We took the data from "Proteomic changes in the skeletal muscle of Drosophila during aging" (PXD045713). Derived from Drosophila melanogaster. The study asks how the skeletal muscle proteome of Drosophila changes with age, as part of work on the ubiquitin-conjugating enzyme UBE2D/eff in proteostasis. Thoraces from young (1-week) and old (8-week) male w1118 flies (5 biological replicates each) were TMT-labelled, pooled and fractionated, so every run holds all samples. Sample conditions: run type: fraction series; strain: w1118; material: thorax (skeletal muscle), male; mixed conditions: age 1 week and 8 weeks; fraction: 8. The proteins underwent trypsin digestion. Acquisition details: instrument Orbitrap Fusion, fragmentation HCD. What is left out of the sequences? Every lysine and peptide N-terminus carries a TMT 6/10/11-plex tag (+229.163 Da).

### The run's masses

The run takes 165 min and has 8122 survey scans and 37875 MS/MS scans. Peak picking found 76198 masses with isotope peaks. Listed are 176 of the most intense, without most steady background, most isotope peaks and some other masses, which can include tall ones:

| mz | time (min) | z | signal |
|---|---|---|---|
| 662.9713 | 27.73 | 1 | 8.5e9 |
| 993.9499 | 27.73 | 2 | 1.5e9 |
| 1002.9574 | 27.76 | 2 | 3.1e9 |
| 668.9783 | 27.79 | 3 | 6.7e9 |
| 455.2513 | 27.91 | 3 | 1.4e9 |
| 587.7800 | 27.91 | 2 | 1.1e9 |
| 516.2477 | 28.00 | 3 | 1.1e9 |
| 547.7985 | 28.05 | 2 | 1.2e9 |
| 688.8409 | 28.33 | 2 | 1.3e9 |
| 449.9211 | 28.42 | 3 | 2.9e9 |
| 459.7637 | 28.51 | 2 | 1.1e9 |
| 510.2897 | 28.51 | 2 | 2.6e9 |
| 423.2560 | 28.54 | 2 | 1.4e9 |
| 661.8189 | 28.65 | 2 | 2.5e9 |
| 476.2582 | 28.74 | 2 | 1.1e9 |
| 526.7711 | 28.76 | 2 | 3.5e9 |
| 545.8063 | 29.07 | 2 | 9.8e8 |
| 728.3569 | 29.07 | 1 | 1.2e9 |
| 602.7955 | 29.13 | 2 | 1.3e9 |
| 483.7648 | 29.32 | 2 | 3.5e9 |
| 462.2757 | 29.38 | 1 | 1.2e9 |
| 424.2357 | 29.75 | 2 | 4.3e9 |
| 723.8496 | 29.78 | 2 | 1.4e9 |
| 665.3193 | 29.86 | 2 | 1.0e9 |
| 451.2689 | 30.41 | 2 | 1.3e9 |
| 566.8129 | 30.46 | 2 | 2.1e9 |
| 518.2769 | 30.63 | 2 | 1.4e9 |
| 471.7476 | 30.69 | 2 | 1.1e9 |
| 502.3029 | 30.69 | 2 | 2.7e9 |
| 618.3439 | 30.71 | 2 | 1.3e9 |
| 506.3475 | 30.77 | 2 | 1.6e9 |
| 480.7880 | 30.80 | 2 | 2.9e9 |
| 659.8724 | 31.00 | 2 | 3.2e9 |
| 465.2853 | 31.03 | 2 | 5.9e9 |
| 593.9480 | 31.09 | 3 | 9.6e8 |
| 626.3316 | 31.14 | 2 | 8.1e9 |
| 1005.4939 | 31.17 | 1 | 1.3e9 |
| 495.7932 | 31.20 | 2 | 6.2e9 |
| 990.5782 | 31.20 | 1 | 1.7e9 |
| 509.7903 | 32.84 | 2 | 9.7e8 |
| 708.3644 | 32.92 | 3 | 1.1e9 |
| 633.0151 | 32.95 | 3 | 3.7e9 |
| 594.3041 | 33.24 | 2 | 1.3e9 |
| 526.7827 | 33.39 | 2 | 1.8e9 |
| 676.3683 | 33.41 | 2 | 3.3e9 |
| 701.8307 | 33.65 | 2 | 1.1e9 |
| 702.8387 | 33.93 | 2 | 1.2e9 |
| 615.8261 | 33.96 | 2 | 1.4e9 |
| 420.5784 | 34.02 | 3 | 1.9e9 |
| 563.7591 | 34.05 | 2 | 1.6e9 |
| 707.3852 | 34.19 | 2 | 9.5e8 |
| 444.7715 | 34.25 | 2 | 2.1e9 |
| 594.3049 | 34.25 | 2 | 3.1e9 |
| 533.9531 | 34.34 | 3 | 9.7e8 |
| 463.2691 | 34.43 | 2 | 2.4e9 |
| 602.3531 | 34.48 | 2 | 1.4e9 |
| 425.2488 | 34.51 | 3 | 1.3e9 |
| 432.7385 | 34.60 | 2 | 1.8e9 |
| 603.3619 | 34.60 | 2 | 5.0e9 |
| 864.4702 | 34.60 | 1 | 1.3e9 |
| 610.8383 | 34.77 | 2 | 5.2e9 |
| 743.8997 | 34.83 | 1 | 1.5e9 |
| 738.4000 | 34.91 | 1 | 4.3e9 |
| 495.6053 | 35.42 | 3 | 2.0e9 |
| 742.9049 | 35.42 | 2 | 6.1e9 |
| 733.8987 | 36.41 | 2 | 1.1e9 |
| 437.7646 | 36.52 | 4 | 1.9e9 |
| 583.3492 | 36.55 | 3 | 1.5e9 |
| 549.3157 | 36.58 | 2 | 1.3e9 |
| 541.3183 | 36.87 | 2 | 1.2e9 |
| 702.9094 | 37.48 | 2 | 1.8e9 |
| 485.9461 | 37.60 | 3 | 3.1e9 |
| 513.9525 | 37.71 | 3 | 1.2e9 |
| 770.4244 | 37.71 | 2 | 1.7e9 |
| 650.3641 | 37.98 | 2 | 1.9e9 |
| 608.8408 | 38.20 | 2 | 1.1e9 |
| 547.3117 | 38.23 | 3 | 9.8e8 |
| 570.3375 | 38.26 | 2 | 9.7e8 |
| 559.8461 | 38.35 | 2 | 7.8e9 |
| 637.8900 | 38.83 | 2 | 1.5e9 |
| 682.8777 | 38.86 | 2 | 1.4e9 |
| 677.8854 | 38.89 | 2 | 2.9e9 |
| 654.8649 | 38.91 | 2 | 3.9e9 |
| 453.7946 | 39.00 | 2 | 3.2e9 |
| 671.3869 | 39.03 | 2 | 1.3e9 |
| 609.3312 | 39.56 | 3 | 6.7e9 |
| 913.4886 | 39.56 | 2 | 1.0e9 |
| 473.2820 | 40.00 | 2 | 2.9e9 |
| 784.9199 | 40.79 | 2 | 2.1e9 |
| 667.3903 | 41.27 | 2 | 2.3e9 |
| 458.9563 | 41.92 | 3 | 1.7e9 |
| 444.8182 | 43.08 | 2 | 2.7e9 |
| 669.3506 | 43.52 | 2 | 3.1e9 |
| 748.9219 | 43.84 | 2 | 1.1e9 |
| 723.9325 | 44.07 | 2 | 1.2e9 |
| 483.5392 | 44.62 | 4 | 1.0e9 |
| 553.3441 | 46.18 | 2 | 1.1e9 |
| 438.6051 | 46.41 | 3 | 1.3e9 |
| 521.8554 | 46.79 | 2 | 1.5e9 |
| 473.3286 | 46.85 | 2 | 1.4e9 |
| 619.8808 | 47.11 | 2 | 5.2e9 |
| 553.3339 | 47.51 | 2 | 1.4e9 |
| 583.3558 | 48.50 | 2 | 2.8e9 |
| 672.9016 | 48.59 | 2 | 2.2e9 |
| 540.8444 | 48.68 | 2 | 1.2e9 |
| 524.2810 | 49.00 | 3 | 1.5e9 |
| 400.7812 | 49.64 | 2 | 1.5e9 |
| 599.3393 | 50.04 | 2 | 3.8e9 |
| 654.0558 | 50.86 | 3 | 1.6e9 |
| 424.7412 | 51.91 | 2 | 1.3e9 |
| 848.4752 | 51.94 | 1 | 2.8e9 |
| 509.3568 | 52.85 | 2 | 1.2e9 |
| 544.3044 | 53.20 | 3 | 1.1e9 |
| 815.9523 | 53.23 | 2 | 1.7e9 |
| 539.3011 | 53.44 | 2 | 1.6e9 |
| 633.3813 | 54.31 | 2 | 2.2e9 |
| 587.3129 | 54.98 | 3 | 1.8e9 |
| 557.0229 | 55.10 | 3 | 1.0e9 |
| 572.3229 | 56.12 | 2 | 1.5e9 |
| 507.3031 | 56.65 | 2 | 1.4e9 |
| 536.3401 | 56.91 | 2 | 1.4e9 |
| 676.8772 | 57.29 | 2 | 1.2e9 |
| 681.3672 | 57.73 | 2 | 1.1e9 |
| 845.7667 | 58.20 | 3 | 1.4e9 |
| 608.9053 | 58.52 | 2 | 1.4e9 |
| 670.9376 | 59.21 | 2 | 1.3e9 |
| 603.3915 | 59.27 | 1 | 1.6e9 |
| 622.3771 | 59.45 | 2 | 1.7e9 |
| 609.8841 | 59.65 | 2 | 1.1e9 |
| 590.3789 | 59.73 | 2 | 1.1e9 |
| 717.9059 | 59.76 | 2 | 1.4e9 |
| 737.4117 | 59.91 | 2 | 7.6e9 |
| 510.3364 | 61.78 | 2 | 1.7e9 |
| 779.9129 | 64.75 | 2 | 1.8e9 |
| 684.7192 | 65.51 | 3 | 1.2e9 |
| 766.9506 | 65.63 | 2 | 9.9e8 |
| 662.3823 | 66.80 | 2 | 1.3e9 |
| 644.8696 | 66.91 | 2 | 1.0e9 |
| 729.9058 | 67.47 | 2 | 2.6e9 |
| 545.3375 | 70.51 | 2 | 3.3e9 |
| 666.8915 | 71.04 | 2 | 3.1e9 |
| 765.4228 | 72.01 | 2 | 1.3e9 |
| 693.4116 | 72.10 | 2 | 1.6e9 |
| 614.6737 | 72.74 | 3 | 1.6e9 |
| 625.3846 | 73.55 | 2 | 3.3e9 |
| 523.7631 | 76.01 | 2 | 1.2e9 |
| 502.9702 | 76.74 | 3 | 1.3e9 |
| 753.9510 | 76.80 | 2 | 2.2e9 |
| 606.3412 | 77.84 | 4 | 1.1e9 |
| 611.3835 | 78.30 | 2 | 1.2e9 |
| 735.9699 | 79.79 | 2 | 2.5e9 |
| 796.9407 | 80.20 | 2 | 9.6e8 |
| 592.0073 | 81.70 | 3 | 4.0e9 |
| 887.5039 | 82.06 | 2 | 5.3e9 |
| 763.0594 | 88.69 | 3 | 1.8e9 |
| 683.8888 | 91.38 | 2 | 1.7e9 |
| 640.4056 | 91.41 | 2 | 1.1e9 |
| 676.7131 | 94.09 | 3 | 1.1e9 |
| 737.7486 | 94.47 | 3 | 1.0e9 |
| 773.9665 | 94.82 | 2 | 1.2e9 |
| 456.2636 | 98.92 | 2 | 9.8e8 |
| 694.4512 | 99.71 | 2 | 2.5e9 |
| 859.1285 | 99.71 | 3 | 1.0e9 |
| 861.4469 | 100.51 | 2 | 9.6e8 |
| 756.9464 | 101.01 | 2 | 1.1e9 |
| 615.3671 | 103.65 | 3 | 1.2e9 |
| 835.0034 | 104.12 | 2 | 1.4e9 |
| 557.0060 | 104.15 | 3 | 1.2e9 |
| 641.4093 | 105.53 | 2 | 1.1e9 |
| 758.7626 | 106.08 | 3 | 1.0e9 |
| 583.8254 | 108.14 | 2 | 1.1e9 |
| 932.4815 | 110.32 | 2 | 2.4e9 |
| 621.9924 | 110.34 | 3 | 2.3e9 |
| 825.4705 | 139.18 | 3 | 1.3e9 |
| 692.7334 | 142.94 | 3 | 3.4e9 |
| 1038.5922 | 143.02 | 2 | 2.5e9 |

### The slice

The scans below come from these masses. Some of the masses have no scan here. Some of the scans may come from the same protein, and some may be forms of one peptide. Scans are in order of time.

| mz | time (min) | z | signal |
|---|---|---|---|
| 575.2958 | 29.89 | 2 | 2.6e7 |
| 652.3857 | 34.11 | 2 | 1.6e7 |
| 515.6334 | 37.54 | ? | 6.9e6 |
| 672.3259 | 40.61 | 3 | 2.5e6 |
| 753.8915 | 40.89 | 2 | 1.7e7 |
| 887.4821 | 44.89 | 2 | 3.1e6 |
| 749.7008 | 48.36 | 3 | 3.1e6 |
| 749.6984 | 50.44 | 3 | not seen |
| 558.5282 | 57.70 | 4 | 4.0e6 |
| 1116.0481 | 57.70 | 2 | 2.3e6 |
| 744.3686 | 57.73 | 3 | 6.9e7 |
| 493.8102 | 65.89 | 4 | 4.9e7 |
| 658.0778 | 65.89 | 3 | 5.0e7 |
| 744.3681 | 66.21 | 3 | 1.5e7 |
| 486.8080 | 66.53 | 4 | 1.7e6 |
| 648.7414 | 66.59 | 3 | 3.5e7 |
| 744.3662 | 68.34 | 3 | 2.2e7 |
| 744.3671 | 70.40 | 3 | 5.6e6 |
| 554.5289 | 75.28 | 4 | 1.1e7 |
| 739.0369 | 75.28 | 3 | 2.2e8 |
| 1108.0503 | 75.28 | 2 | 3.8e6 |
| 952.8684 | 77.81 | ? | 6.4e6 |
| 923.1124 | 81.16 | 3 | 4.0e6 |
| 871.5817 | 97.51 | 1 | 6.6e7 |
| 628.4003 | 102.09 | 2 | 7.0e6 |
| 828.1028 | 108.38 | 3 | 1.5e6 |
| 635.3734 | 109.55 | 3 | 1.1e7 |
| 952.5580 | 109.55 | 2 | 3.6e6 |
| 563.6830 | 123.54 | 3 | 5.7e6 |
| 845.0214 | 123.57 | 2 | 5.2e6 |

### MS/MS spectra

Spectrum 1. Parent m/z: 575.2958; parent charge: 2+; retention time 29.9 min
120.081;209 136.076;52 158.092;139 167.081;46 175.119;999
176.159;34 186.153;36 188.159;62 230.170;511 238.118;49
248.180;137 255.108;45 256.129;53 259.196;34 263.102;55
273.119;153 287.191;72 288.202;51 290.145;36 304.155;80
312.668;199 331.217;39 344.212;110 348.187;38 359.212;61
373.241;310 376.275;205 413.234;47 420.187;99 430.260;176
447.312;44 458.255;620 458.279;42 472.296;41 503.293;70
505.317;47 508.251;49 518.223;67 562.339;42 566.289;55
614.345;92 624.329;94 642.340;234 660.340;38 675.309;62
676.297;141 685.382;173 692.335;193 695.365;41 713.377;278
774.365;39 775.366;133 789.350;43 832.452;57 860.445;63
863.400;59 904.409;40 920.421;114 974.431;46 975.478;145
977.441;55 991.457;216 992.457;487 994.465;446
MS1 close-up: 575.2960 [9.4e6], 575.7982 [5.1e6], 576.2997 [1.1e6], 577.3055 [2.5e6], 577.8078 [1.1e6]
Candidate sequences:
1. GGNPSAFDR (0.99)
Protein: ATP-dependent 6-phosphofructokinase (Pfk, P52034)
Fragment matches: {"immonium F": 120.081, "y1-NH3": 158.092, "y1": 175.119, "cleaved tag": 230.170, "int. PSA-H2O": 238.118, "int. PSA": 256.129, "a1": 259.196, "int. FD": 263.102, "y2-NH3": 273.119, "b1": 287.191, "y2": 290.145, "b2": 344.212, "y3-NH3": 420.187, "a3": 430.260, "b3": 458.255, "y4": 508.251, "int. PSAFD": 518.223, "precursor-H2O^2": 566.289, "a5": 614.345, "b5-H2O": 624.329, "b5": 642.340, "y6-NH3": 675.309, "a6": 685.382, "y6": 692.335, "b6-H2O": 695.365, "b6": 713.377, "y7-NH3": 789.350, "a7": 832.452, "b7": 860.445, "y8": 863.400, "b8": 975.478}

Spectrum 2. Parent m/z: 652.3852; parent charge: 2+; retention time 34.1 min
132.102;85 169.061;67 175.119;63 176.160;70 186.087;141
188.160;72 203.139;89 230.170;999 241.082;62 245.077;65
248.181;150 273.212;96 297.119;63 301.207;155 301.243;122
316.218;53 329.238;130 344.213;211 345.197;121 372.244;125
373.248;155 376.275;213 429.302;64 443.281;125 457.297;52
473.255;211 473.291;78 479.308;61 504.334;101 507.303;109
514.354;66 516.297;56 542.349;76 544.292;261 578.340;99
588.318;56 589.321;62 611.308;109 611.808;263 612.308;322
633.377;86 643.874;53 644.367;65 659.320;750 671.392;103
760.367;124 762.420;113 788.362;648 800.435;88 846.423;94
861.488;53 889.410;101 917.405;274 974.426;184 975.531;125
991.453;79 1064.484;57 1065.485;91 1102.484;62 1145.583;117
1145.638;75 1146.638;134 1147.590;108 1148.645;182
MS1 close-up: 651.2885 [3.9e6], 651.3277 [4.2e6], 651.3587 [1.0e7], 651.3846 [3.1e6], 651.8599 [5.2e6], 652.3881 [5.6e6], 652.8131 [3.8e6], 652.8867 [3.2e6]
Candidate sequences:
1. VNVEEQK (0.99)
Protein: RE68566p (Dmel\CG13893, Q8SYC4)
Fragment matches: {"cleaved tag": 230.170, "a1": 301.243, "b1": 329.238, "y1": 376.275, "b2": 443.281, "y2": 504.334, "a3": 514.354, "b3": 542.349, "y3": 633.377, "precursor-NH3^2": 643.874, "b4": 671.392, "y4": 762.420, "b5": 800.435, "y5": 861.488, "y6": 975.531}

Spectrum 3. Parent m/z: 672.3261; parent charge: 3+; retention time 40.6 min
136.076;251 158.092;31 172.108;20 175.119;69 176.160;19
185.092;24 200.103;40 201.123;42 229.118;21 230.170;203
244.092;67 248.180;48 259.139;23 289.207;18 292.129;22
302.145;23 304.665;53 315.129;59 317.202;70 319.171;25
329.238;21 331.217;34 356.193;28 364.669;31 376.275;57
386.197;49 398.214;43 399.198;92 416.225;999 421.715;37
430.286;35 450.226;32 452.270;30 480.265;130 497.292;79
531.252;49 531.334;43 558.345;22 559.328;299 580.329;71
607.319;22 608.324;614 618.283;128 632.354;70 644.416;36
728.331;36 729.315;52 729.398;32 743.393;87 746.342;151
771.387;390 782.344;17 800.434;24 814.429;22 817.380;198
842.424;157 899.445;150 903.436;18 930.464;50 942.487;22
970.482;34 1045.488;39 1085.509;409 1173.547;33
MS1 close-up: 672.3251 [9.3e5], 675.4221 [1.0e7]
Candidate sequences:
1. SYQYAGADLAQSDPSGR (0.99)
Protein: asparaginase (CG-6428, Q9W4N6)
Fragment matches: {"immonium Y": 136.076, "y1-NH3": 158.092, "y1": 175.119, "int. PS": 185.092, "y4-NH3^2": 200.103, "int. DL-CO": 201.123, "int. DL": 229.118, "cleaved tag": 230.170, "int. GAD": 244.092, "a1": 289.207, "int. YQ": 292.129, "y3-NH3": 302.145, "int. AGAD": 315.129, "b1": 317.202, "y3": 319.171, "y7-H2O^2": 364.669, "y4-H2O": 398.214, "y4-NH3": 399.198, "y4": 416.225, "a2": 452.270, "b2": 480.265, "y5": 531.252, "a3": 580.329, "b3": 608.324, "y6": 618.283, "y7-H2O": 728.331, "y7-NH3": 729.315, "a4": 743.393, "y7": 746.342, "b4": 771.387, "a5": 814.429, "y8": 817.380, "b5": 842.424, "b6": 899.445, "y9": 930.464, "a7": 942.487, "b7": 970.482, "y10": 1045.488, "b8": 1085.509, "y12": 1173.547}

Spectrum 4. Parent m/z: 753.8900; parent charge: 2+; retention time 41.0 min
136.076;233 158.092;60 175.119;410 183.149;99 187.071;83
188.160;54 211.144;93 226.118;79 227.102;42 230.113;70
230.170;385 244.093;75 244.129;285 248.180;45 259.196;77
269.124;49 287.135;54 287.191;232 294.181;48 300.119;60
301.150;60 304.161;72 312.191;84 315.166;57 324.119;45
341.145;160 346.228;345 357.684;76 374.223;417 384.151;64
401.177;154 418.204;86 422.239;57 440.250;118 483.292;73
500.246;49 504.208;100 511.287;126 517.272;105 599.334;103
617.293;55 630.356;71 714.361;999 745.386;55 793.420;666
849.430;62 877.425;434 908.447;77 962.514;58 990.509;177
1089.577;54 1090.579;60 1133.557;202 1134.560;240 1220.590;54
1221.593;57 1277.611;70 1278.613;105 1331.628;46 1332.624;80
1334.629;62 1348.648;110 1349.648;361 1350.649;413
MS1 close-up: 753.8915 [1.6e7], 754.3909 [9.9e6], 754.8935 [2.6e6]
Candidate sequences:
1. GSPQDYIVNER (0.99)
Protein: Tetraspanin (Tsp42Ef, Q7K010)
Fragment matches: {"immonium Y": 136.076, "y1-NH3": 158.092, "y1": 175.119, "int. PQ": 226.118, "cleaved tag": 230.170, "int. QD": 244.093, "a1": 259.196, "y2-NH3": 287.135, "b1": 287.191, "y2": 304.161, "int. PQD": 341.145, "a2": 346.228, "b2": 374.223, "y3-NH3": 401.177, "y3": 418.204, "y4-NH3": 500.246, "int. PQDY": 504.208, "y4": 517.272, "b4": 599.334, "int. PQDYI": 617.293, "y5": 630.356, "b5": 714.361, "y6": 793.420, "a6": 849.430, "b6": 877.425, "y7": 908.447, "a7": 962.514, "b7": 990.509, "b8": 1089.577, "b8+i": 1090.579, "y9": 1133.557, "y9+i": 1134.560, "y10": 1220.590, "y10+i": 1221.593}

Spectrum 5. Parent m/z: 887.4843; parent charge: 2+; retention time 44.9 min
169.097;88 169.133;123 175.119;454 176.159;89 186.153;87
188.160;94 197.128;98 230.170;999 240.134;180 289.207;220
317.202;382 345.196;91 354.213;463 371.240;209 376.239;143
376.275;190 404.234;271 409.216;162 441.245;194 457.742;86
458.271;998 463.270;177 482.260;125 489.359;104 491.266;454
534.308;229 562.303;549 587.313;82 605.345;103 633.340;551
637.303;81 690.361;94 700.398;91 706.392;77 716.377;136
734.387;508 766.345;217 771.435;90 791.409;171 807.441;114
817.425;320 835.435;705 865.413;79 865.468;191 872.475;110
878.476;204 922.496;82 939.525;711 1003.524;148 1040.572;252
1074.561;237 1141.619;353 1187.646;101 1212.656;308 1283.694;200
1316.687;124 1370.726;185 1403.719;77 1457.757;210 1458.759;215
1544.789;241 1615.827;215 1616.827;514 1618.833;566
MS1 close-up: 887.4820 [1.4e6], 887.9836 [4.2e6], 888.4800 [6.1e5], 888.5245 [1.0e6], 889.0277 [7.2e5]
Candidate sequences:
1. SSSAATTPAALESPVR (0.99)
Protein: Protein phosphatase 1 regulatory subunit 12B (Mbs, M9NEB2)
Fragment matches: {"int. PA": 169.097, "int. PV-CO": 169.133, "y1": 175.119, "int. PV": 197.128, "cleaved tag": 230.170, "int. PAA": 240.134, "a1": 289.207, "b1": 317.202, "y3-NH3": 354.213, "y3": 371.240, "a2": 376.239, "b2": 404.234, "y4-NH3": 441.245, "y4": 458.271, "a3": 463.270, "int. PAALE": 482.260, "b3": 491.266, "a4": 534.308, "b4": 562.303, "y5": 587.313, "a5": 605.345, "b5": 633.340, "y6": 700.398, "a6": 706.392, "b6-H2O": 716.377, "b6": 734.387, "y7": 771.435, "a7": 807.441, "b7-H2O": 817.425, "b7": 835.435, "precursor-H2O^2": 878.476, "y9-NH3": 922.496, "y9": 939.525, "b9": 1003.524, "y10": 1040.572, "b10": 1074.561, "y11": 1141.619, "b11": 1187.646, "y12": 1212.656, "y13": 1283.694, "b12": 1316.687, "y14": 1370.726, "b13": 1403.719, "y15": 1457.757, "y15+i": 1458.759}

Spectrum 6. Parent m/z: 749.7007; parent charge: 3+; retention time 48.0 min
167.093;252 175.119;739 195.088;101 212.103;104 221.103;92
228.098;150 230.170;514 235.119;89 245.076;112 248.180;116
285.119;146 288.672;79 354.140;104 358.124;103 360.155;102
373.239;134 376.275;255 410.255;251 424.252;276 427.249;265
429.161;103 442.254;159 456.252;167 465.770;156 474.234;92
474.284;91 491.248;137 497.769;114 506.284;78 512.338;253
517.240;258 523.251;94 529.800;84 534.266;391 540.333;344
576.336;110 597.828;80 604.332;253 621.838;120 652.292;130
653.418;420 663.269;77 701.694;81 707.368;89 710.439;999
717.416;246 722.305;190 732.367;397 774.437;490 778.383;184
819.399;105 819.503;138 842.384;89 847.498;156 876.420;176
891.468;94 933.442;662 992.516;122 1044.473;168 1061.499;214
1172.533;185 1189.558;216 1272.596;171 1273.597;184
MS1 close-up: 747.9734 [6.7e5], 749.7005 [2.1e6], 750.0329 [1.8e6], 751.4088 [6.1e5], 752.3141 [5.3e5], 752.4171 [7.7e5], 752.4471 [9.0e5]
Candidate sequences:
1. M[+15.9949]NILGHM[+15.9949]QQGGSPTPFDR (0.99)
Protein: ATP-dependent 6-phosphofructokinase (Pfk, P52034)
Fragment matches: {"y1": 175.119, "cleaved tag": 230.170, "int. PFD": 360.155, "b2-CH4SO": 427.249, "b6^2": 456.252, "b2": 491.248, "y4-NH3": 517.240, "y4": 534.266, "b3-CH4SO": 540.333, "a3": 576.336, "b3": 604.332, "b4-CH4SO": 653.418, "b5-CH4SO": 710.439, "b4": 717.416, "y6": 732.367, "b5": 774.437, "y7": 819.399, "b6-CH4SO": 847.498, "y8": 876.420, "y9": 933.442, "y10-NH3": 1044.473, "y10": 1061.499, "y11-NH3": 1172.533, "y11": 1189.558, "y12-CH4SO": 1272.596, "y12-CH4SO+i": 1273.597}

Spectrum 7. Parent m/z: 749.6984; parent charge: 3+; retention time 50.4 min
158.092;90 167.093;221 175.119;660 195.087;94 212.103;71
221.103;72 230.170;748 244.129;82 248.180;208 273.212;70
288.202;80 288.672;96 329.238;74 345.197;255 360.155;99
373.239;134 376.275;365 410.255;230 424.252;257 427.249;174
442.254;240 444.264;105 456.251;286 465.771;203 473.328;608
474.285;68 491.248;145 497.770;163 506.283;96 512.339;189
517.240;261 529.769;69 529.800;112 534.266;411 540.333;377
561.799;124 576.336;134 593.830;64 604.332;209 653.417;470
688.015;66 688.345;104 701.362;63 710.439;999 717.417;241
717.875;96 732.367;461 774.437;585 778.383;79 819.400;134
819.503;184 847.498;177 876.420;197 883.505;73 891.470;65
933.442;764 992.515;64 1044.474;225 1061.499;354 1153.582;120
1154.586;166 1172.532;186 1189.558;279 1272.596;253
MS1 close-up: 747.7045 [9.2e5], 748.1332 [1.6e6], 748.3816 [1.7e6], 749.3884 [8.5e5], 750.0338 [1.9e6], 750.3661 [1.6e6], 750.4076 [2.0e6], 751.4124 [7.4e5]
Same precursor as scan 6, but 2 min later. Recurring here: that scan's y1, y4, y6, y7, y8, y9, y10 and y11.
Candidate sequences:
1. M[+15.9949]NILGHM[+15.9949]QQGGSPTPFDR (0.99)
Protein: ATP-dependent 6-phosphofructokinase (Pfk, P52034)
Fragment matches: {"y1-NH3": 158.092, "y1": 175.119, "cleaved tag": 230.170, "int. PFD": 360.155, "b2-CH4SO": 427.249, "b6^2": 456.251, "b2": 491.248, "y4-NH3": 517.240, "b7^2": 529.769, "y4": 534.266, "b3-CH4SO": 540.333, "a3": 576.336, "b3": 604.332, "b4-CH4SO": 653.417, "b5-CH4SO": 710.439, "b4": 717.417, "y6": 732.367, "b5": 774.437, "y7": 819.400, "b6-CH4SO": 847.498, "y8": 876.420, "y9": 933.442, "y10-NH3": 1044.474, "y10": 1061.499, "y11-NH3": 1172.532, "y11": 1189.558, "y12-CH4SO": 1272.596}

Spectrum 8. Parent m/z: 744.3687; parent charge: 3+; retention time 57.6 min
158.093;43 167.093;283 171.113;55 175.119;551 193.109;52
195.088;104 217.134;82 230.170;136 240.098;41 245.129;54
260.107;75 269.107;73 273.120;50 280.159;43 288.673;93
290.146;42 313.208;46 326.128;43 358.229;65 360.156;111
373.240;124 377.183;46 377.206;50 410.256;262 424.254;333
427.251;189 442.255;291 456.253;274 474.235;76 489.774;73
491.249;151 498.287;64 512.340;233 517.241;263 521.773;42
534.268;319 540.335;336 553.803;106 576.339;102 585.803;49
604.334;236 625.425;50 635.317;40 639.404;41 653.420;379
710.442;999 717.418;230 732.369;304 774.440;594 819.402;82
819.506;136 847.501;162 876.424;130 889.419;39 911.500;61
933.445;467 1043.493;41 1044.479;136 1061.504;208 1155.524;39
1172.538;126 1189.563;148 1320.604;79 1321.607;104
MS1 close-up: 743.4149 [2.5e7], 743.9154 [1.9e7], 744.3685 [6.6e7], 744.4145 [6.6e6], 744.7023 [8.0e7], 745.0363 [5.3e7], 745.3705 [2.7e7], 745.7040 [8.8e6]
Against scan 7, this peptide measures about 15.99 Da lighter. The peaks in common include that scan's y1, y4, y6, y7, y8, y9, y10 and y11. Moved by the same mass, divided by the ion's charge: scan 7's b7^2 to 521.773.
Candidate sequences:
1. M[+15.9949]NILGHMQQGGSPTPFDR (0.99)
Protein: ATP-dependent 6-phosphofructokinase (Pfk, P52034)
Fragment matches: {"y1-NH3": 158.093, "int. GH-CO": 167.093, "int. LG": 171.113, "y1": 175.119, "int. GH": 195.088, "int. PF-CO": 217.134, "cleaved tag": 230.170, "int. PF": 245.129, "int. MQ": 260.107, "int. HM": 269.107, "y2-NH3": 273.120, "y2": 290.146, "int. GHM": 326.128, "int. PFD": 360.156, "b1": 377.206, "b2-CH4SO": 427.251, "b6^2": 456.253, "b2": 491.249, "y4-NH3": 517.241, "b7^2": 521.773, "y4": 534.268, "b3-CH4SO": 540.335, "a3": 576.339, "b8^2": 585.803, "b3": 604.334, "y5": 635.317, "b4-CH4SO": 653.420, "b5-CH4SO": 710.442, "b4": 717.418, "y6": 732.369, "b5": 774.440, "y7": 819.402, "b6-CH4SO": 847.501, "y8": 876.424, "b6": 911.500, "y9": 933.445, "y10-H2O": 1043.493, "y10-NH3": 1044.479, "y10": 1061.504, "y11-NH3": 1172.538, "y11": 1189.563, "y12": 1320.604, "y12+i": 1321.607}

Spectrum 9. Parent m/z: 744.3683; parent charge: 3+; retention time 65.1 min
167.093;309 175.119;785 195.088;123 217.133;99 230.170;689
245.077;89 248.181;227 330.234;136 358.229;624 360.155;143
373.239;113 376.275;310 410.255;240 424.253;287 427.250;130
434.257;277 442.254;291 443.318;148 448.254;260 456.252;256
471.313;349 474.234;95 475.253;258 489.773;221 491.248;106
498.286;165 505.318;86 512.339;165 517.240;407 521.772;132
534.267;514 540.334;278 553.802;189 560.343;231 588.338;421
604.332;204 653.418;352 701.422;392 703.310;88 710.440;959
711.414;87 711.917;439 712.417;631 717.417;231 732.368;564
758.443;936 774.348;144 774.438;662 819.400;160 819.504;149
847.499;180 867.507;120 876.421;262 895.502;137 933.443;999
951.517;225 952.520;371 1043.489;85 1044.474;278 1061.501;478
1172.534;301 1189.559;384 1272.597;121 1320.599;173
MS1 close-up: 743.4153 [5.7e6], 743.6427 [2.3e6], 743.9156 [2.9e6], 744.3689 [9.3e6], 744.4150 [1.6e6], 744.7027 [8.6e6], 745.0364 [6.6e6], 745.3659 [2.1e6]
Same precursor as scan 8, but 7 min later. A modification may sit on another residue here, which would move the fragments between the two sites. Shared peaks include scan 8's y1, y4, y6, y7, y8, y9, y10 and y11.
Candidate sequences:
1. MNILGHM[+15.9949]QQGGSPTPFDR (0.90)
2. M[+15.9949]NILGHMQQGGSPTPFDR (0.10)
Protein: ATP-dependent 6-phosphofructokinase (Pfk, P52034)
Fragment matches (top candidate): {"int. GH-CO": 167.093, "y1": 175.119, "int. GH": 195.088, "cleaved tag": 230.170, "int. PFD": 360.155, "b6^2": 448.254, "b2": 475.253, "y4-NH3": 517.240, "b7^2": 521.772, "y4": 534.267, "a3": 560.343, "b3": 588.338, "b4": 701.422, "y6": 732.368, "b5": 758.443, "y7": 819.400, "a6": 867.507, "y8": 876.421, "b6": 895.502, "y9": 933.443, "y10-H2O": 1043.489, "y10-NH3": 1044.474, "y10": 1061.501, "y11-NH3": 1172.534, "y11": 1189.559, "y12-CH4SO": 1272.597}

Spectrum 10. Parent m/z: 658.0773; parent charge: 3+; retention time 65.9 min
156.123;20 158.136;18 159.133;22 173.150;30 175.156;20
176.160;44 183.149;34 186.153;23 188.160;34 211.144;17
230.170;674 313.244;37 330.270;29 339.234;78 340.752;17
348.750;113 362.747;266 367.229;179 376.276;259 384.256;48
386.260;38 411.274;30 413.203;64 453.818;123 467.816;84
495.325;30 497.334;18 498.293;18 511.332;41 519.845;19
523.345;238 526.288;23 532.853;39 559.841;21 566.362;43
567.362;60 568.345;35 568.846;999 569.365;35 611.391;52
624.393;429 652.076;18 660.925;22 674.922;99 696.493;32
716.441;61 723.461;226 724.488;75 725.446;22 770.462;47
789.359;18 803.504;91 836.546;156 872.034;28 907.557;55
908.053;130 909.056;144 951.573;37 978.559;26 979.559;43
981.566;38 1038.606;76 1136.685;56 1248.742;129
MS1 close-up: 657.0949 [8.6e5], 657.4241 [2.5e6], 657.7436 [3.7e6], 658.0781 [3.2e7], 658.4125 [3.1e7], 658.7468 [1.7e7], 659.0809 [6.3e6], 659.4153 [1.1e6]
Candidate sequences:
1. HKPISDIVTFK (0.99)
Protein: Insulin-degrading enzyme (Ide, P22817)
Fragment matches: {"int. PI-CO": 183.149, "int. PI": 211.144, "cleaved tag": 230.170, "a1": 339.234, "b2^2": 362.747, "b1": 367.229, "y1": 376.276, "b3^2": 411.274, "int. PISD": 413.203, "b4^2": 467.816, "b5^2": 511.332, "y2": 523.345, "int. PISDI": 526.288, "b6-H2O^2": 559.841, "b6^2": 568.846, "y3": 624.393, "precursor-H2O^3": 652.076, "b8^2": 674.922, "a2": 696.493, "b9-H2O^2": 716.441, "y4": 723.461, "b2": 724.488, "b9^2": 725.446, "y10^2": 803.504, "y5": 836.546, "y6": 951.573, "y7": 1038.606, "b6": 1136.685, "y9": 1248.742}

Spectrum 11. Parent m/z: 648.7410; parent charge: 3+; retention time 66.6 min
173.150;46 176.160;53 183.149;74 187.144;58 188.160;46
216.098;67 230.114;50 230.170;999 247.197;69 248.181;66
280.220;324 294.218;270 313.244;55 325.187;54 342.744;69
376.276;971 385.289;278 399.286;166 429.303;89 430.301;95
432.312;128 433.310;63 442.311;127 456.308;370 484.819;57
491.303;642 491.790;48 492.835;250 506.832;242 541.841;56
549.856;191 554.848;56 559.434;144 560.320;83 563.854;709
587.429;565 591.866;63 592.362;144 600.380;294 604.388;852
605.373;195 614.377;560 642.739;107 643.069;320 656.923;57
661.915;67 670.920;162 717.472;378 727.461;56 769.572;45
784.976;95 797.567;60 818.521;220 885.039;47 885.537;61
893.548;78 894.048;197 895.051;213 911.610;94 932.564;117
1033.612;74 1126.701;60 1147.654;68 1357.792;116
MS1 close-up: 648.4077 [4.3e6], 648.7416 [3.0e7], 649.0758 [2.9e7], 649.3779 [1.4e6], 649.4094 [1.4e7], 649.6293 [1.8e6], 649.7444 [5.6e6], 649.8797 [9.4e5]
Candidate sequences:
1. KPINTNTLLDK (0.99)
Protein: IP03739p (Q4QPS4)
Fragment matches: {"int. NT": 216.098, "cleaved tag": 230.170, "b1^2": 294.218, "int. PIN": 325.187, "b2^2": 342.744, "y1": 376.276, "b3^2": 399.286, "b4^2": 456.308, "y2": 491.303, "b5^2": 506.832, "b6-H2O^2": 554.848, "a1": 559.434, "b6^2": 563.854, "b1": 587.429, "y3": 604.388, "b7-H2O^2": 605.373, "b7^2": 614.377, "precursor-H2O^3": 642.739, "precursor-NH3^3": 643.069, "b8-H2O^2": 661.915, "b8^2": 670.920, "y4": 717.472, "b9^2": 727.461, "a3": 769.572, "b10^2": 784.976, "b3": 797.567, "y5": 818.521, "b4": 911.610, "y6": 932.564, "y7": 1033.612, "b6": 1126.701, "y8": 1147.654, "y10": 1357.792}

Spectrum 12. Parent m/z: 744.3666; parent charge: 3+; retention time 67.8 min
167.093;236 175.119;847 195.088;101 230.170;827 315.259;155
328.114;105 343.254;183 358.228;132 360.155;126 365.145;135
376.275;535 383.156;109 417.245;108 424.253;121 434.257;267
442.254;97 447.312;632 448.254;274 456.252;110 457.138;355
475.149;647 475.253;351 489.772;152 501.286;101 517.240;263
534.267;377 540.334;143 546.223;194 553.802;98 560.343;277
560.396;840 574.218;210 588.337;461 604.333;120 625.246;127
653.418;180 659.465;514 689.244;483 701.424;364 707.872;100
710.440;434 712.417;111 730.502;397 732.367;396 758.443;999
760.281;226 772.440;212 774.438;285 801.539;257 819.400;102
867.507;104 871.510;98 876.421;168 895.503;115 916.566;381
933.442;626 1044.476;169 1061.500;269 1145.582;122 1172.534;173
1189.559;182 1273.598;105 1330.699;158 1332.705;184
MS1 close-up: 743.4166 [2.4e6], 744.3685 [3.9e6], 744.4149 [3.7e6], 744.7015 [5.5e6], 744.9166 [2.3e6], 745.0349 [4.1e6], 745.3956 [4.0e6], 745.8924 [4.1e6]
The same precursor as scan 9, but 3 min later. Recurring here: that scan's y1, y4, y6, y7, y8, y9, y10 and y11.
Candidate sequences:
1. MNILGHM[+15.9949]QQGGSPTPFDR (0.99)
Protein: ATP-dependent 6-phosphofructokinase (Pfk, P52034)
Fragment matches: {"y1": 175.119, "cleaved tag": 230.170, "int. PFD": 360.155, "b6^2": 448.254, "b2": 475.253, "y4-NH3": 517.240, "y4": 534.267, "a3": 560.343, "b3": 588.337, "b4": 701.424, "y6": 732.367, "b5": 758.443, "y7": 819.400, "a6": 867.507, "y8": 876.421, "b6": 895.503, "y9": 933.442, "y10-NH3": 1044.476, "y10": 1061.500, "y11-NH3": 1172.534, "y11": 1189.559}

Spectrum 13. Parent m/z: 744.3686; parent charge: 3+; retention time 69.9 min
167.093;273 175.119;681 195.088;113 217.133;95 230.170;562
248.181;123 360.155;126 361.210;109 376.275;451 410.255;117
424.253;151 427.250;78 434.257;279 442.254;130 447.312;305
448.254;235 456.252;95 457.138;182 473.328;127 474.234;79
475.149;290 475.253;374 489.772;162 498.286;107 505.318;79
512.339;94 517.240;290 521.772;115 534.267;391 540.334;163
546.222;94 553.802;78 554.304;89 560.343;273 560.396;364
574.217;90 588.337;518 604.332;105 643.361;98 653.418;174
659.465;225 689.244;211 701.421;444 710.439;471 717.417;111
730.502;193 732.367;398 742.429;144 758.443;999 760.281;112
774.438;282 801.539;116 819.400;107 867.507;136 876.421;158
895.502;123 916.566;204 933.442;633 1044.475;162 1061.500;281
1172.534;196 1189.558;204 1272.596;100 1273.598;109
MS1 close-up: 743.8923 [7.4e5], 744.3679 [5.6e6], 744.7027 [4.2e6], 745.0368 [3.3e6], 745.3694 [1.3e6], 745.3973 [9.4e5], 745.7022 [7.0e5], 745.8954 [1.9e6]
The same precursor as scan 8, but 12 min later. A modification may sit on another residue here, which would move the fragments between the two sites. Shared peaks include that scan's y1, y4, y6, y7, y8, y9, y10 and y11.
Candidate sequences:
1. MNILGHM[+15.9949]QQGGSPTPFDR (0.99)
Protein: ATP-dependent 6-phosphofructokinase (Pfk, P52034)
Fragment matches: {"int. GH-CO": 167.093, "y1": 175.119, "int. GH": 195.088, "cleaved tag": 230.170, "int. PFD": 360.155, "b1": 361.210, "b6^2": 448.254, "b2": 475.253, "y4-NH3": 517.240, "b7^2": 521.772, "y4": 534.267, "a3": 560.343, "b3": 588.337, "b4": 701.421, "y6": 732.367, "b5": 758.443, "y7": 819.400, "a6": 867.507, "y8": 876.421, "b6": 895.502, "y9": 933.442, "y10-NH3": 1044.475, "y10": 1061.500, "y11-NH3": 1172.534, "y11": 1189.558, "y12-CH4SO": 1272.596, "y12-CH4SO+i": 1273.598}

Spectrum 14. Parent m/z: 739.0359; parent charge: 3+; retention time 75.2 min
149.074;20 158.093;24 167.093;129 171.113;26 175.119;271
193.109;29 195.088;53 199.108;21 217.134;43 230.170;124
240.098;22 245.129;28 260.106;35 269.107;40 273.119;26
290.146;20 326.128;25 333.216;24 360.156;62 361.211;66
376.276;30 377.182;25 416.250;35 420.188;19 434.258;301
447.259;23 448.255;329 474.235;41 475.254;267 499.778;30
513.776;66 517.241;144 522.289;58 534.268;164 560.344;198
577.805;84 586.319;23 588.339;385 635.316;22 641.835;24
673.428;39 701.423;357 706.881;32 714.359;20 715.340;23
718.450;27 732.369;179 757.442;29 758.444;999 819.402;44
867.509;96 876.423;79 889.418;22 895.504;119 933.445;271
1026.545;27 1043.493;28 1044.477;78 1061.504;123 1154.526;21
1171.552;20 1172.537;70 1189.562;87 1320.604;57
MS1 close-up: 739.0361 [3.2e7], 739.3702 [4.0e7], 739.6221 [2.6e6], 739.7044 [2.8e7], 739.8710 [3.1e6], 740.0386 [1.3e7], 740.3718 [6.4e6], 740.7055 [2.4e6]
Against scan 12, this peptide measures about 15.99 Da lighter. The peaks in common include that scan's y1, y4, y6, y7, y8, y9, y10 and y11.
Candidate sequences:
1. MNILGHMQQGGSPTPFDR (0.99)
Protein: ATP-dependent 6-phosphofructokinase (Pfk, P52034)
Fragment matches: {"y1-NH3": 158.093, "int. GH-CO": 167.093, "int. LG": 171.113, "y1": 175.119, "int. GH": 195.088, "int. PT": 199.108, "int. PF-CO": 217.134, "cleaved tag": 230.170, "int. PF": 245.129, "int. MQ": 260.106, "int. HM": 269.107, "y2-NH3": 273.119, "y2": 290.146, "int. GHM": 326.128, "a1": 333.216, "int. PFD": 360.156, "b1": 361.211, "y3-NH3": 420.188, "a2": 447.259, "b6^2": 448.255, "b2": 475.254, "b7^2": 513.776, "y4-NH3": 517.241, "y4": 534.268, "a3": 560.344, "b8^2": 577.805, "b3": 588.339, "y5": 635.316, "b9^2": 641.835, "a4": 673.428, "b4": 701.423, "y6-H2O": 714.359, "y6-NH3": 715.340, "y6": 732.369, "b5": 758.444, "y7": 819.402, "a6": 867.509, "y8": 876.423, "b6": 895.504, "y9": 933.445, "b7": 1026.545, "y10-H2O": 1043.493, "y10-NH3": 1044.477, "y10": 1061.504, "y11-H2O": 1171.552, "y11-NH3": 1172.537, "y11": 1189.562, "y12": 1320.604}

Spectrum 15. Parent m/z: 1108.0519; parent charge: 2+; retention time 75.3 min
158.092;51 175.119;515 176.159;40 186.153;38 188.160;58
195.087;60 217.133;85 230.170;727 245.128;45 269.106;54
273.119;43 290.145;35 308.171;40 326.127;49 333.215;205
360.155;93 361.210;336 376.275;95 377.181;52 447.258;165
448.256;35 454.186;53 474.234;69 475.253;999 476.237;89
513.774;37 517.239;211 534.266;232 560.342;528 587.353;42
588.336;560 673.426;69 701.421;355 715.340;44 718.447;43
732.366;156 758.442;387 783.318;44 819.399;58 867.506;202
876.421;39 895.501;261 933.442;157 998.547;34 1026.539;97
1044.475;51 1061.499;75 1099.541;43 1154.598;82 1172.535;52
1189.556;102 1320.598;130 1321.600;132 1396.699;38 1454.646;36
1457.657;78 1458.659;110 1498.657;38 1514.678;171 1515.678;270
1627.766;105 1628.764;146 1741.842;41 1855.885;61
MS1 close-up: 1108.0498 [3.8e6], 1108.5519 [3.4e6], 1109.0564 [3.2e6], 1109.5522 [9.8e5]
Same neutral mass as scan 14, in a different charge state and at about the same time. Recurring here: scan 14's y4, y6, y7, y8, y9, y10, y11 and y12.
Candidate sequences:
1. MNILGHMQQGGSPTPFDR (0.99)
Protein: ATP-dependent 6-phosphofructokinase (Pfk, P52034)
Fragment matches: {"y1-NH3": 158.092, "y1": 175.119, "int. GH": 195.087, "int. PF-CO": 217.133, "cleaved tag": 230.170, "int. PF": 245.128, "int. HM": 269.106, "y2-NH3": 273.119, "y2": 290.145, "int. LGH": 308.171, "int. GHM": 326.127, "a1": 333.215, "int. PFD": 360.155, "b1": 361.210, "a2": 447.258, "int. GHMQ": 454.186, "b2": 475.253, "y4-NH3": 517.239, "y4": 534.266, "a3": 560.342, "b3": 588.336, "a4": 673.426, "b4": 701.421, "y6-NH3": 715.340, "y6": 732.366, "b5": 758.442, "y7": 819.399, "a6": 867.506, "y8": 876.421, "b6": 895.501, "y9": 933.442, "a7": 998.547, "b7": 1026.539, "y10-NH3": 1044.475, "y10": 1061.499, "precursor-NH3^2": 1099.541, "b8": 1154.598, "y11-NH3": 1172.535, "y11": 1189.556, "y12": 1320.598, "y12+i": 1321.600, "b11": 1396.699, "y13": 1457.657, "y13+i": 1458.659, "y14": 1514.678, "y14+i": 1515.678, "y15": 1627.766, "y15+i": 1628.764}

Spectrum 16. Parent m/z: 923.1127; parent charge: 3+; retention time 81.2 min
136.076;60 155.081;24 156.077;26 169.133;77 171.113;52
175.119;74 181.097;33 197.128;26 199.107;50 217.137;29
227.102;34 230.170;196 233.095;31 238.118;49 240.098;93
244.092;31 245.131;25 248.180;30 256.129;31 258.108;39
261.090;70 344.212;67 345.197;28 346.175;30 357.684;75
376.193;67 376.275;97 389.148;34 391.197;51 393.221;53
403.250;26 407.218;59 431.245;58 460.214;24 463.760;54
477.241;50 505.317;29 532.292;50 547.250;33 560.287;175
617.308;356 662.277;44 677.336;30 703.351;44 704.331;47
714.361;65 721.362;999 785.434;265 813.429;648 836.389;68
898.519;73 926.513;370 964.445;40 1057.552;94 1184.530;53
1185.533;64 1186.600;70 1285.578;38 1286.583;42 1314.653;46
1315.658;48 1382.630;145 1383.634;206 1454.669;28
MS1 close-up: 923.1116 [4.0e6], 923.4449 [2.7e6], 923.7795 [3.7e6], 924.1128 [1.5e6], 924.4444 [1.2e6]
Candidate sequences:
1. NSEGPVLMEQAPTGYQDPFTGGSR (0.99)
Protein: Phospholipase A2 activating protein homolog (Plap, Q9GUB1)
Fragment matches: {"immonium Y": 136.076, "int. GP": 155.081, "int. PV-CO": 169.133, "int. PT-CO": 171.113, "y1": 175.119, "int. PT-H2O": 181.097, "int. PV": 197.128, "int. PT": 199.107, "int. LM-CO": 217.137, "cleaved tag": 230.170, "int. ME-CO": 233.095, "int. PTG-H2O": 238.118, "int. EQ-H2O": 240.098, "int. QD": 244.092, "int. LM": 245.131, "int. PTG": 256.129, "int. EQ": 258.108, "int. ME": 261.090, "b1": 344.212, "int. PFT": 346.175, "y4": 376.193, "int. MEQ": 389.148, "a2": 403.250, "b2": 431.245, "y5-NH3": 460.214, "y5": 477.241, "a3": 532.292, "int. PTGYQ": 547.250, "b3": 560.287, "b4": 617.308, "int. PTGYQD": 662.277, "y7-H2O": 703.351, "y7-NH3": 704.331, "b5": 714.361, "y7": 721.362, "a6": 785.434, "b6": 813.429, "y8": 836.389, "a7": 898.519, "b7": 926.513, "y9": 964.445, "b8": 1057.552, "y11": 1184.530, "y11+i": 1185.533, "b9": 1186.600, "y12": 1285.578, "y12+i": 1286.583, "b10": 1314.653, "b10+i": 1315.658, "y13": 1382.630, "y13+i": 1383.634}

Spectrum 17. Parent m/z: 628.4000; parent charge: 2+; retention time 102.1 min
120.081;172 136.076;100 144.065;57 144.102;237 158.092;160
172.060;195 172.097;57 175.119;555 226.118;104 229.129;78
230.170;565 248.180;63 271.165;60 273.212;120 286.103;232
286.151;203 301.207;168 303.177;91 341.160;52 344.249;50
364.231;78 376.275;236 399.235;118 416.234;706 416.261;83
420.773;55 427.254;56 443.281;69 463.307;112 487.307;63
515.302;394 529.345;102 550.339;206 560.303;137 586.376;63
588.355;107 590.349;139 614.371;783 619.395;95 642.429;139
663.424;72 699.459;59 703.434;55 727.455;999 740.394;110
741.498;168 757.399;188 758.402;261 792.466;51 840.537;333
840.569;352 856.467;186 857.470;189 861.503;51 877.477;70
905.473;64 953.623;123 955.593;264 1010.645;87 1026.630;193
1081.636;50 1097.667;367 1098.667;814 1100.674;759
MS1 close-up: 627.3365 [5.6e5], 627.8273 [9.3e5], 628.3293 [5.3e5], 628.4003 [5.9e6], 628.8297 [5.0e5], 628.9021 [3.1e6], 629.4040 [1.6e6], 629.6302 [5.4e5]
Candidate sequences:
1. ADVVLLLGAR (0.99)
Protein: 2-hydroxyacyl-CoA lyase (Hacl, Q7K3B7)
Fragment matches: {"y1-NH3": 158.092, "y1": 175.119, "y2-NH3": 229.129, "cleaved tag": 230.170, "a1": 273.212, "y3-NH3": 286.151, "b1": 301.207, "y3": 303.177, "y4-NH3": 399.235, "b2": 416.234, "y4": 416.261, "int. DVVL": 427.254, "a3": 487.307, "b3": 515.302, "y5": 529.345, "a4": 586.376, "b4": 614.371, "precursor-H2O^2": 619.395, "y6": 642.429, "a5": 699.459, "b5": 727.455, "y7": 741.498, "b6": 840.537, "y8": 840.569, "b7": 953.623, "y9": 955.593, "b8": 1010.645}

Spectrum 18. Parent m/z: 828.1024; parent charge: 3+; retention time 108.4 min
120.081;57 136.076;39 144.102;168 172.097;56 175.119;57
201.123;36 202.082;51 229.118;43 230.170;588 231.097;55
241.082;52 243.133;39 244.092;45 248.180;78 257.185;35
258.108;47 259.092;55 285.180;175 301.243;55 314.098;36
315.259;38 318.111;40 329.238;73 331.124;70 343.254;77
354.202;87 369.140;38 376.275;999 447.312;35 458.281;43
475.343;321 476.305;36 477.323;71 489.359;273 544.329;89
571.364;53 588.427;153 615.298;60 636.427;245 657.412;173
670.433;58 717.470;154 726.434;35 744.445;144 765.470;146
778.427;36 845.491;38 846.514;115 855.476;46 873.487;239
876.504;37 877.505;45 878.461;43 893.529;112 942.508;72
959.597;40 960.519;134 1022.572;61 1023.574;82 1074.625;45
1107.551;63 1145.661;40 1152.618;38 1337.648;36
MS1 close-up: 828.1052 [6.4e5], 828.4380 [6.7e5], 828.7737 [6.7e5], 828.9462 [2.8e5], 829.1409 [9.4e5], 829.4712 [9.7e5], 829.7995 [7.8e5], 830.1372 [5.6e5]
Candidate sequences:
1. ISNLSESM[+15.9949]TEADLEELVK (0.99)
Protein: Eukaryotic translation initiation factor 3 subunit G-1 (eIF3g1, Q9W4X7)
Fragment matches: {"int. LS": 201.123, "int. SN": 202.082, "int. DL": 229.118, "cleaved tag": 230.170, "int. TE": 231.097, "int. EE-H2O": 241.082, "int. LE": 243.133, "int. EE": 259.092, "a1": 315.259, "b1": 343.254, "y1": 376.275, "y2": 475.343, "b3": 544.329, "y3": 588.427, "b4": 657.412, "y4": 717.470, "b5-H2O": 726.434, "b5": 744.445, "a6": 845.491, "y5": 846.514, "b6-H2O": 855.476, "b6": 873.487, "b7-H2O": 942.508, "y6": 959.597, "b7": 960.519, "y7": 1074.625, "b8": 1107.551, "y8": 1145.661, "b10": 1337.648}

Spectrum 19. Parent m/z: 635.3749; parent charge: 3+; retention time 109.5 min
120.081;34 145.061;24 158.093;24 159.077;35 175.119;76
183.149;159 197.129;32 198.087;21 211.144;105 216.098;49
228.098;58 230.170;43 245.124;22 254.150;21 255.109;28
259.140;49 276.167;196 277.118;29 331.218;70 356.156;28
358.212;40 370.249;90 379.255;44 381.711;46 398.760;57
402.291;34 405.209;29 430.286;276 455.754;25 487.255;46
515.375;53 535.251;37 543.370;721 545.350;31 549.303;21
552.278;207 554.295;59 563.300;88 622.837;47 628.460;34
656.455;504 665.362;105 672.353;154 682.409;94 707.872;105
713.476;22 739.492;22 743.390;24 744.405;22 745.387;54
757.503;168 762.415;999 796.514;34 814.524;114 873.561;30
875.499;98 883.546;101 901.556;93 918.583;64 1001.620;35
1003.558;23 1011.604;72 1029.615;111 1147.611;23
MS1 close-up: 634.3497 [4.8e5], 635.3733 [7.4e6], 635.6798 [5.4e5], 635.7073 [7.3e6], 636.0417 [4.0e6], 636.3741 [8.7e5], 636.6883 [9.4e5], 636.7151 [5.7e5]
Candidate sequences:
1. TVIITGSQIPIFETR (0.99)
Protein: asparaginase (CG-6428, Q9W4N6)
Fragment matches: {"immonium F": 120.081, "int. GS": 145.061, "y1-NH3": 158.093, "int. TG": 159.077, "y1": 175.119, "int. IP-CO": 183.149, "int. SQ-H2O": 198.087, "int. IP": 211.144, "int. SQ": 216.098, "cleaved tag": 230.170, "y2-NH3": 259.140, "y2": 276.167, "int. FE": 277.118, "b1": 331.218, "int. PIF": 358.212, "y6^2": 381.711, "a2": 402.291, "y3": 405.209, "b2": 430.286, "int. PIFE": 487.255, "a3": 515.375, "y4-NH3": 535.251, "b3": 543.370, "y4": 552.278, "a4": 628.460, "b4": 656.455, "y5": 665.362, "b5-H2O": 739.492, "y6-H2O": 744.405, "y6-NH3": 745.387, "b5": 757.503, "y6": 762.415, "b6-H2O": 796.514, "b6": 814.524, "a7": 873.561, "y7": 875.499, "b7-H2O": 883.546, "b7": 901.556, "a8": 1001.620, "y8": 1003.558, "b8-H2O": 1011.604, "b8": 1029.615, "y10": 1147.611}

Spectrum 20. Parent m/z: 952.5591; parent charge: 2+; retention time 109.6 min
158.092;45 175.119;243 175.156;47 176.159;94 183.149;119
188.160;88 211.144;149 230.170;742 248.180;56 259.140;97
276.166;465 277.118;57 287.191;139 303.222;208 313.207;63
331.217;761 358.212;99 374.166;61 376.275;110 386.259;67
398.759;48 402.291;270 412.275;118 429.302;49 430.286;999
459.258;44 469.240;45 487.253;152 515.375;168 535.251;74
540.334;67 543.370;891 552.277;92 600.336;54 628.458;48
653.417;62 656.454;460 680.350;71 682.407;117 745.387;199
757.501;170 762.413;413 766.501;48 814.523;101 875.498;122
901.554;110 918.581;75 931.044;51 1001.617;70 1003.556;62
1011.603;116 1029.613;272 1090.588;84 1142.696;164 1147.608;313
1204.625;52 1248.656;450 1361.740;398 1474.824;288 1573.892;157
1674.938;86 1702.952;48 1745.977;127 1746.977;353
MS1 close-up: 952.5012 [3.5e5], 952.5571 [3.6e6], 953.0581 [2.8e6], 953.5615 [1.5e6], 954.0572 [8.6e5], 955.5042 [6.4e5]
The same neutral mass as scan 19, at another charge and at about the same time. Shared peaks include that scan's b8, y1, y2, y4, y6, y7, y8 and y10.
Candidate sequences:
1. TVIITGSQIPIFETR (0.99)
Protein: asparaginase (CG-6428, Q9W4N6)
Fragment matches: {"y1-NH3": 158.092, "y1": 175.119, "int. IP-CO": 183.149, "int. IP": 211.144, "cleaved tag": 230.170, "y2-NH3": 259.140, "y2": 276.166, "int. FE": 277.118, "a1": 303.222, "b1": 331.217, "int. PIF": 358.212, "int. TGSQ": 374.166, "a2": 402.291, "b2-H2O": 412.275, "b2": 430.286, "int. PIFE": 487.253, "a3": 515.375, "y4-NH3": 535.251, "b3": 543.370, "y4": 552.277, "a4": 628.458, "b4": 656.454, "y6-NH3": 745.387, "b5": 757.501, "y6": 762.413, "b6": 814.523, "y7": 875.498, "b7": 901.554, "a8": 1001.617, "y8": 1003.556, "b8-H2O": 1011.603, "b8": 1029.613, "y9": 1090.588, "b9": 1142.696, "y10": 1147.608, "y11": 1248.656, "y12": 1361.740, "y13": 1474.824, "y14": 1573.892}

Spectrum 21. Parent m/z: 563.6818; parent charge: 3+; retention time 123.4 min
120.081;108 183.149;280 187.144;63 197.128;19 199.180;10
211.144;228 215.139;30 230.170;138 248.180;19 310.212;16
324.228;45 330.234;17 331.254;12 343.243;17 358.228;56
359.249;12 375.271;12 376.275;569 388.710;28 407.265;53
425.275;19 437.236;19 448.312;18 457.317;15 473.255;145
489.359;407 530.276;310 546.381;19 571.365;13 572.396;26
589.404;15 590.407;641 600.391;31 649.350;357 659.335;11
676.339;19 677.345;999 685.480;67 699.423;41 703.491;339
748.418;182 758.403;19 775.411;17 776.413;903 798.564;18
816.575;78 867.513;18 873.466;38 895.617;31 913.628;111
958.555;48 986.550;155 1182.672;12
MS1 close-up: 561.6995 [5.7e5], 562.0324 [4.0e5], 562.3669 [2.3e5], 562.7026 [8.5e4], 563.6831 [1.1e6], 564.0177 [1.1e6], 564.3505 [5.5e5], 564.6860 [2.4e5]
Candidate sequences:
1. QDGFVPLLTLK (0.99)
Protein: Phospholipase A2 activating protein homolog (Plap, Q9GUB1)
Fragment matches: {"immonium F": 120.081, "int. PL-CO": 183.149, "int. LT-CO": 187.144, "int. VP": 197.128, "int. PL": 211.144, "int. LT": 215.139, "cleaved tag": 230.170, "int. VPL": 310.212, "int. PLL": 324.228, "a1": 330.234, "y4-H2O^2": 343.243, "b1": 358.228, "y1-NH3": 359.249, "y1": 376.275, "int. PLLT": 425.275, "y6-H2O^2": 448.312, "y6^2": 457.317, "b2": 473.255, "y2": 489.359, "b3": 530.276, "y3-H2O": 572.396, "y3": 590.407, "a4": 649.350, "b4-H2O": 659.335, "b4": 677.345, "y4-H2O": 685.480, "y4": 703.491, "a5": 748.418, "b5-H2O": 758.403, "b5": 776.413, "y5-H2O": 798.564, "y5": 816.575, "b6": 873.466, "y6-H2O": 895.617, "y6": 913.628, "a7": 958.555, "b7": 986.550, "b9-H2O": 1182.672}

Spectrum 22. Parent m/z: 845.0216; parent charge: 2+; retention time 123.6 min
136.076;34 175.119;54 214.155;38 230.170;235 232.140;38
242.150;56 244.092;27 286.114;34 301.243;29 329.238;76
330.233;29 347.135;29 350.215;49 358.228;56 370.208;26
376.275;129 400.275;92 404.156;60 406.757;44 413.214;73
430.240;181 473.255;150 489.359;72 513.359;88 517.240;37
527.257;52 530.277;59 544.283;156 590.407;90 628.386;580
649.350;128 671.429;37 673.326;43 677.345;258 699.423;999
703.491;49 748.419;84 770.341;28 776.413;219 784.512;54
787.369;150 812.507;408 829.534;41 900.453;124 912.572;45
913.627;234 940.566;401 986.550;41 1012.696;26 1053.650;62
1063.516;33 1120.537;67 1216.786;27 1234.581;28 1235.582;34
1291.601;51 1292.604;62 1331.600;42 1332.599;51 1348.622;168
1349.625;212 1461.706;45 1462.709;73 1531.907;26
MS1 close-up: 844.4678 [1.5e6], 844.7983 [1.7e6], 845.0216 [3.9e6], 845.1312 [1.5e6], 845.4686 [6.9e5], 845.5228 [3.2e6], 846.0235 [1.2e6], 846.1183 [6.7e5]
The same neutral mass as scan 21, in a different charge state and at about the same time. Shared peaks include that scan's b4, b5, b7, y1, y2, y3, y4 and y6.
Candidate sequences:
1. QDGFVPLLTLK (0.99)
Protein: Phospholipase A2 activating protein homolog (Plap, Q9GUB1)
Fragment matches: {"cleaved tag": 230.170, "a1": 330.233, "b1": 358.228, "y1": 376.275, "y5-NH3^2": 400.275, "b2": 473.255, "y2": 489.359, "b3": 530.277, "y3": 590.407, "a4": 649.350, "b4": 677.345, "y4": 703.491, "a5": 748.419, "b5": 776.413, "y6": 913.627, "b7": 986.550, "y7": 1012.696, "y9": 1216.786}

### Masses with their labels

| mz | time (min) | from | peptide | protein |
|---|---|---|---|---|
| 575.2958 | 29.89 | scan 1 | GGNPSAFDR | Pfk |
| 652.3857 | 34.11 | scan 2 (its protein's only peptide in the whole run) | VNVEEQK | RE68566p (Q8SYC4) (rests on one peptide) |
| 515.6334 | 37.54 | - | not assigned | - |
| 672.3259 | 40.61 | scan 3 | SYQYAGADLAQSDPSGR | asparaginase (Q9W4N6) |
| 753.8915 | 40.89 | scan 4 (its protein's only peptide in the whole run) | GSPQDYIVNER | Tsp42Ef (rests on one peptide) |
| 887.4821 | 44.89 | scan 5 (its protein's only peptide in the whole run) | SSSAATTPAALESPVR | Mbs (rests on one peptide) |
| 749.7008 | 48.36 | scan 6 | M[+15.9949]NILGHM[+15.9949]QQGGSPTPFDR | Pfk |
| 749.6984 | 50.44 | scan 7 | M[+15.9949]NILGHM[+15.9949]QQGGSPTPFDR | Pfk |
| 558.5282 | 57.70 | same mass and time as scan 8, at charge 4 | M[+15.9949]NILGHMQQGGSPTPFDR | Pfk |
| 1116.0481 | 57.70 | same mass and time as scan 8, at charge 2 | M[+15.9949]NILGHMQQGGSPTPFDR | Pfk |
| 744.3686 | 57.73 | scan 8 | M[+15.9949]NILGHMQQGGSPTPFDR | Pfk |
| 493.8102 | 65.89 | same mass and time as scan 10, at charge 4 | HKPISDIVTFK | Ide |
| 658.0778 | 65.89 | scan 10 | HKPISDIVTFK | Ide |
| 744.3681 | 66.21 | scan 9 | MNILGHM[+15.9949]QQGGSPTPFDR (site uncertain) | Pfk |
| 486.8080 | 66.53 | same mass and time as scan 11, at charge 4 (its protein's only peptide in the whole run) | KPINTNTLLDK | IP03739p (Q4QPS4) (rests on one peptide) |
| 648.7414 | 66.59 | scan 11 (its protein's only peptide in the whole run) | KPINTNTLLDK | IP03739p (Q4QPS4) (rests on one peptide) |
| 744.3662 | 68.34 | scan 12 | MNILGHM[+15.9949]QQGGSPTPFDR | Pfk |
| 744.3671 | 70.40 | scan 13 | MNILGHM[+15.9949]QQGGSPTPFDR | Pfk |
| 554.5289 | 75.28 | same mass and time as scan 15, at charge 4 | MNILGHMQQGGSPTPFDR | Pfk |
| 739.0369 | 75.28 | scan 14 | MNILGHMQQGGSPTPFDR | Pfk |
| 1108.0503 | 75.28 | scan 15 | MNILGHMQQGGSPTPFDR | Pfk |
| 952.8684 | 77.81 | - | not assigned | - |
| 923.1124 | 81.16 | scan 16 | NSEGPVLMEQAPTGYQDPFTGGSR | Plap |
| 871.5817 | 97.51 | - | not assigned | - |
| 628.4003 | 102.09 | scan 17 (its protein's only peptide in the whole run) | ADVVLLLGAR | Hacl (rests on one peptide) |
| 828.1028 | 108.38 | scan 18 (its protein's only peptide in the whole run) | ISNLSESM[+15.9949]TEADLEELVK | eIF3g1 (rests on one peptide) |
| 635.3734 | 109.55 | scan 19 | TVIITGSQIPIFETR | asparaginase (Q9W4N6) |
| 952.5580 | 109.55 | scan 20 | TVIITGSQIPIFETR | asparaginase (Q9W4N6) |
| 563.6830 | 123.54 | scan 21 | QDGFVPLLTLK | Plap |
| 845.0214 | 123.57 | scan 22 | QDGFVPLLTLK | Plap |

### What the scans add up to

- Scans 1, 6, 7, 8, 9, 12, 13, 14 and 15: 2 peptides of ATP-dependent 6-phosphofructokinase (Pfk, P52034). These scans cover residues 304-312 and 665-682 of its 788 residues.
- Scans 3, 19 and 20: 2 peptides of asparaginase (CG-6428, Q9W4N6). These scans cover residues 183-197 and 562-578 of its 631 residues.
- Scans 16, 21 and 22: 2 peptides of Phospholipase A2 activating protein homolog (Plap, Q9GUB1). These scans cover residues 95-105 and 459-482 of its 787 residues.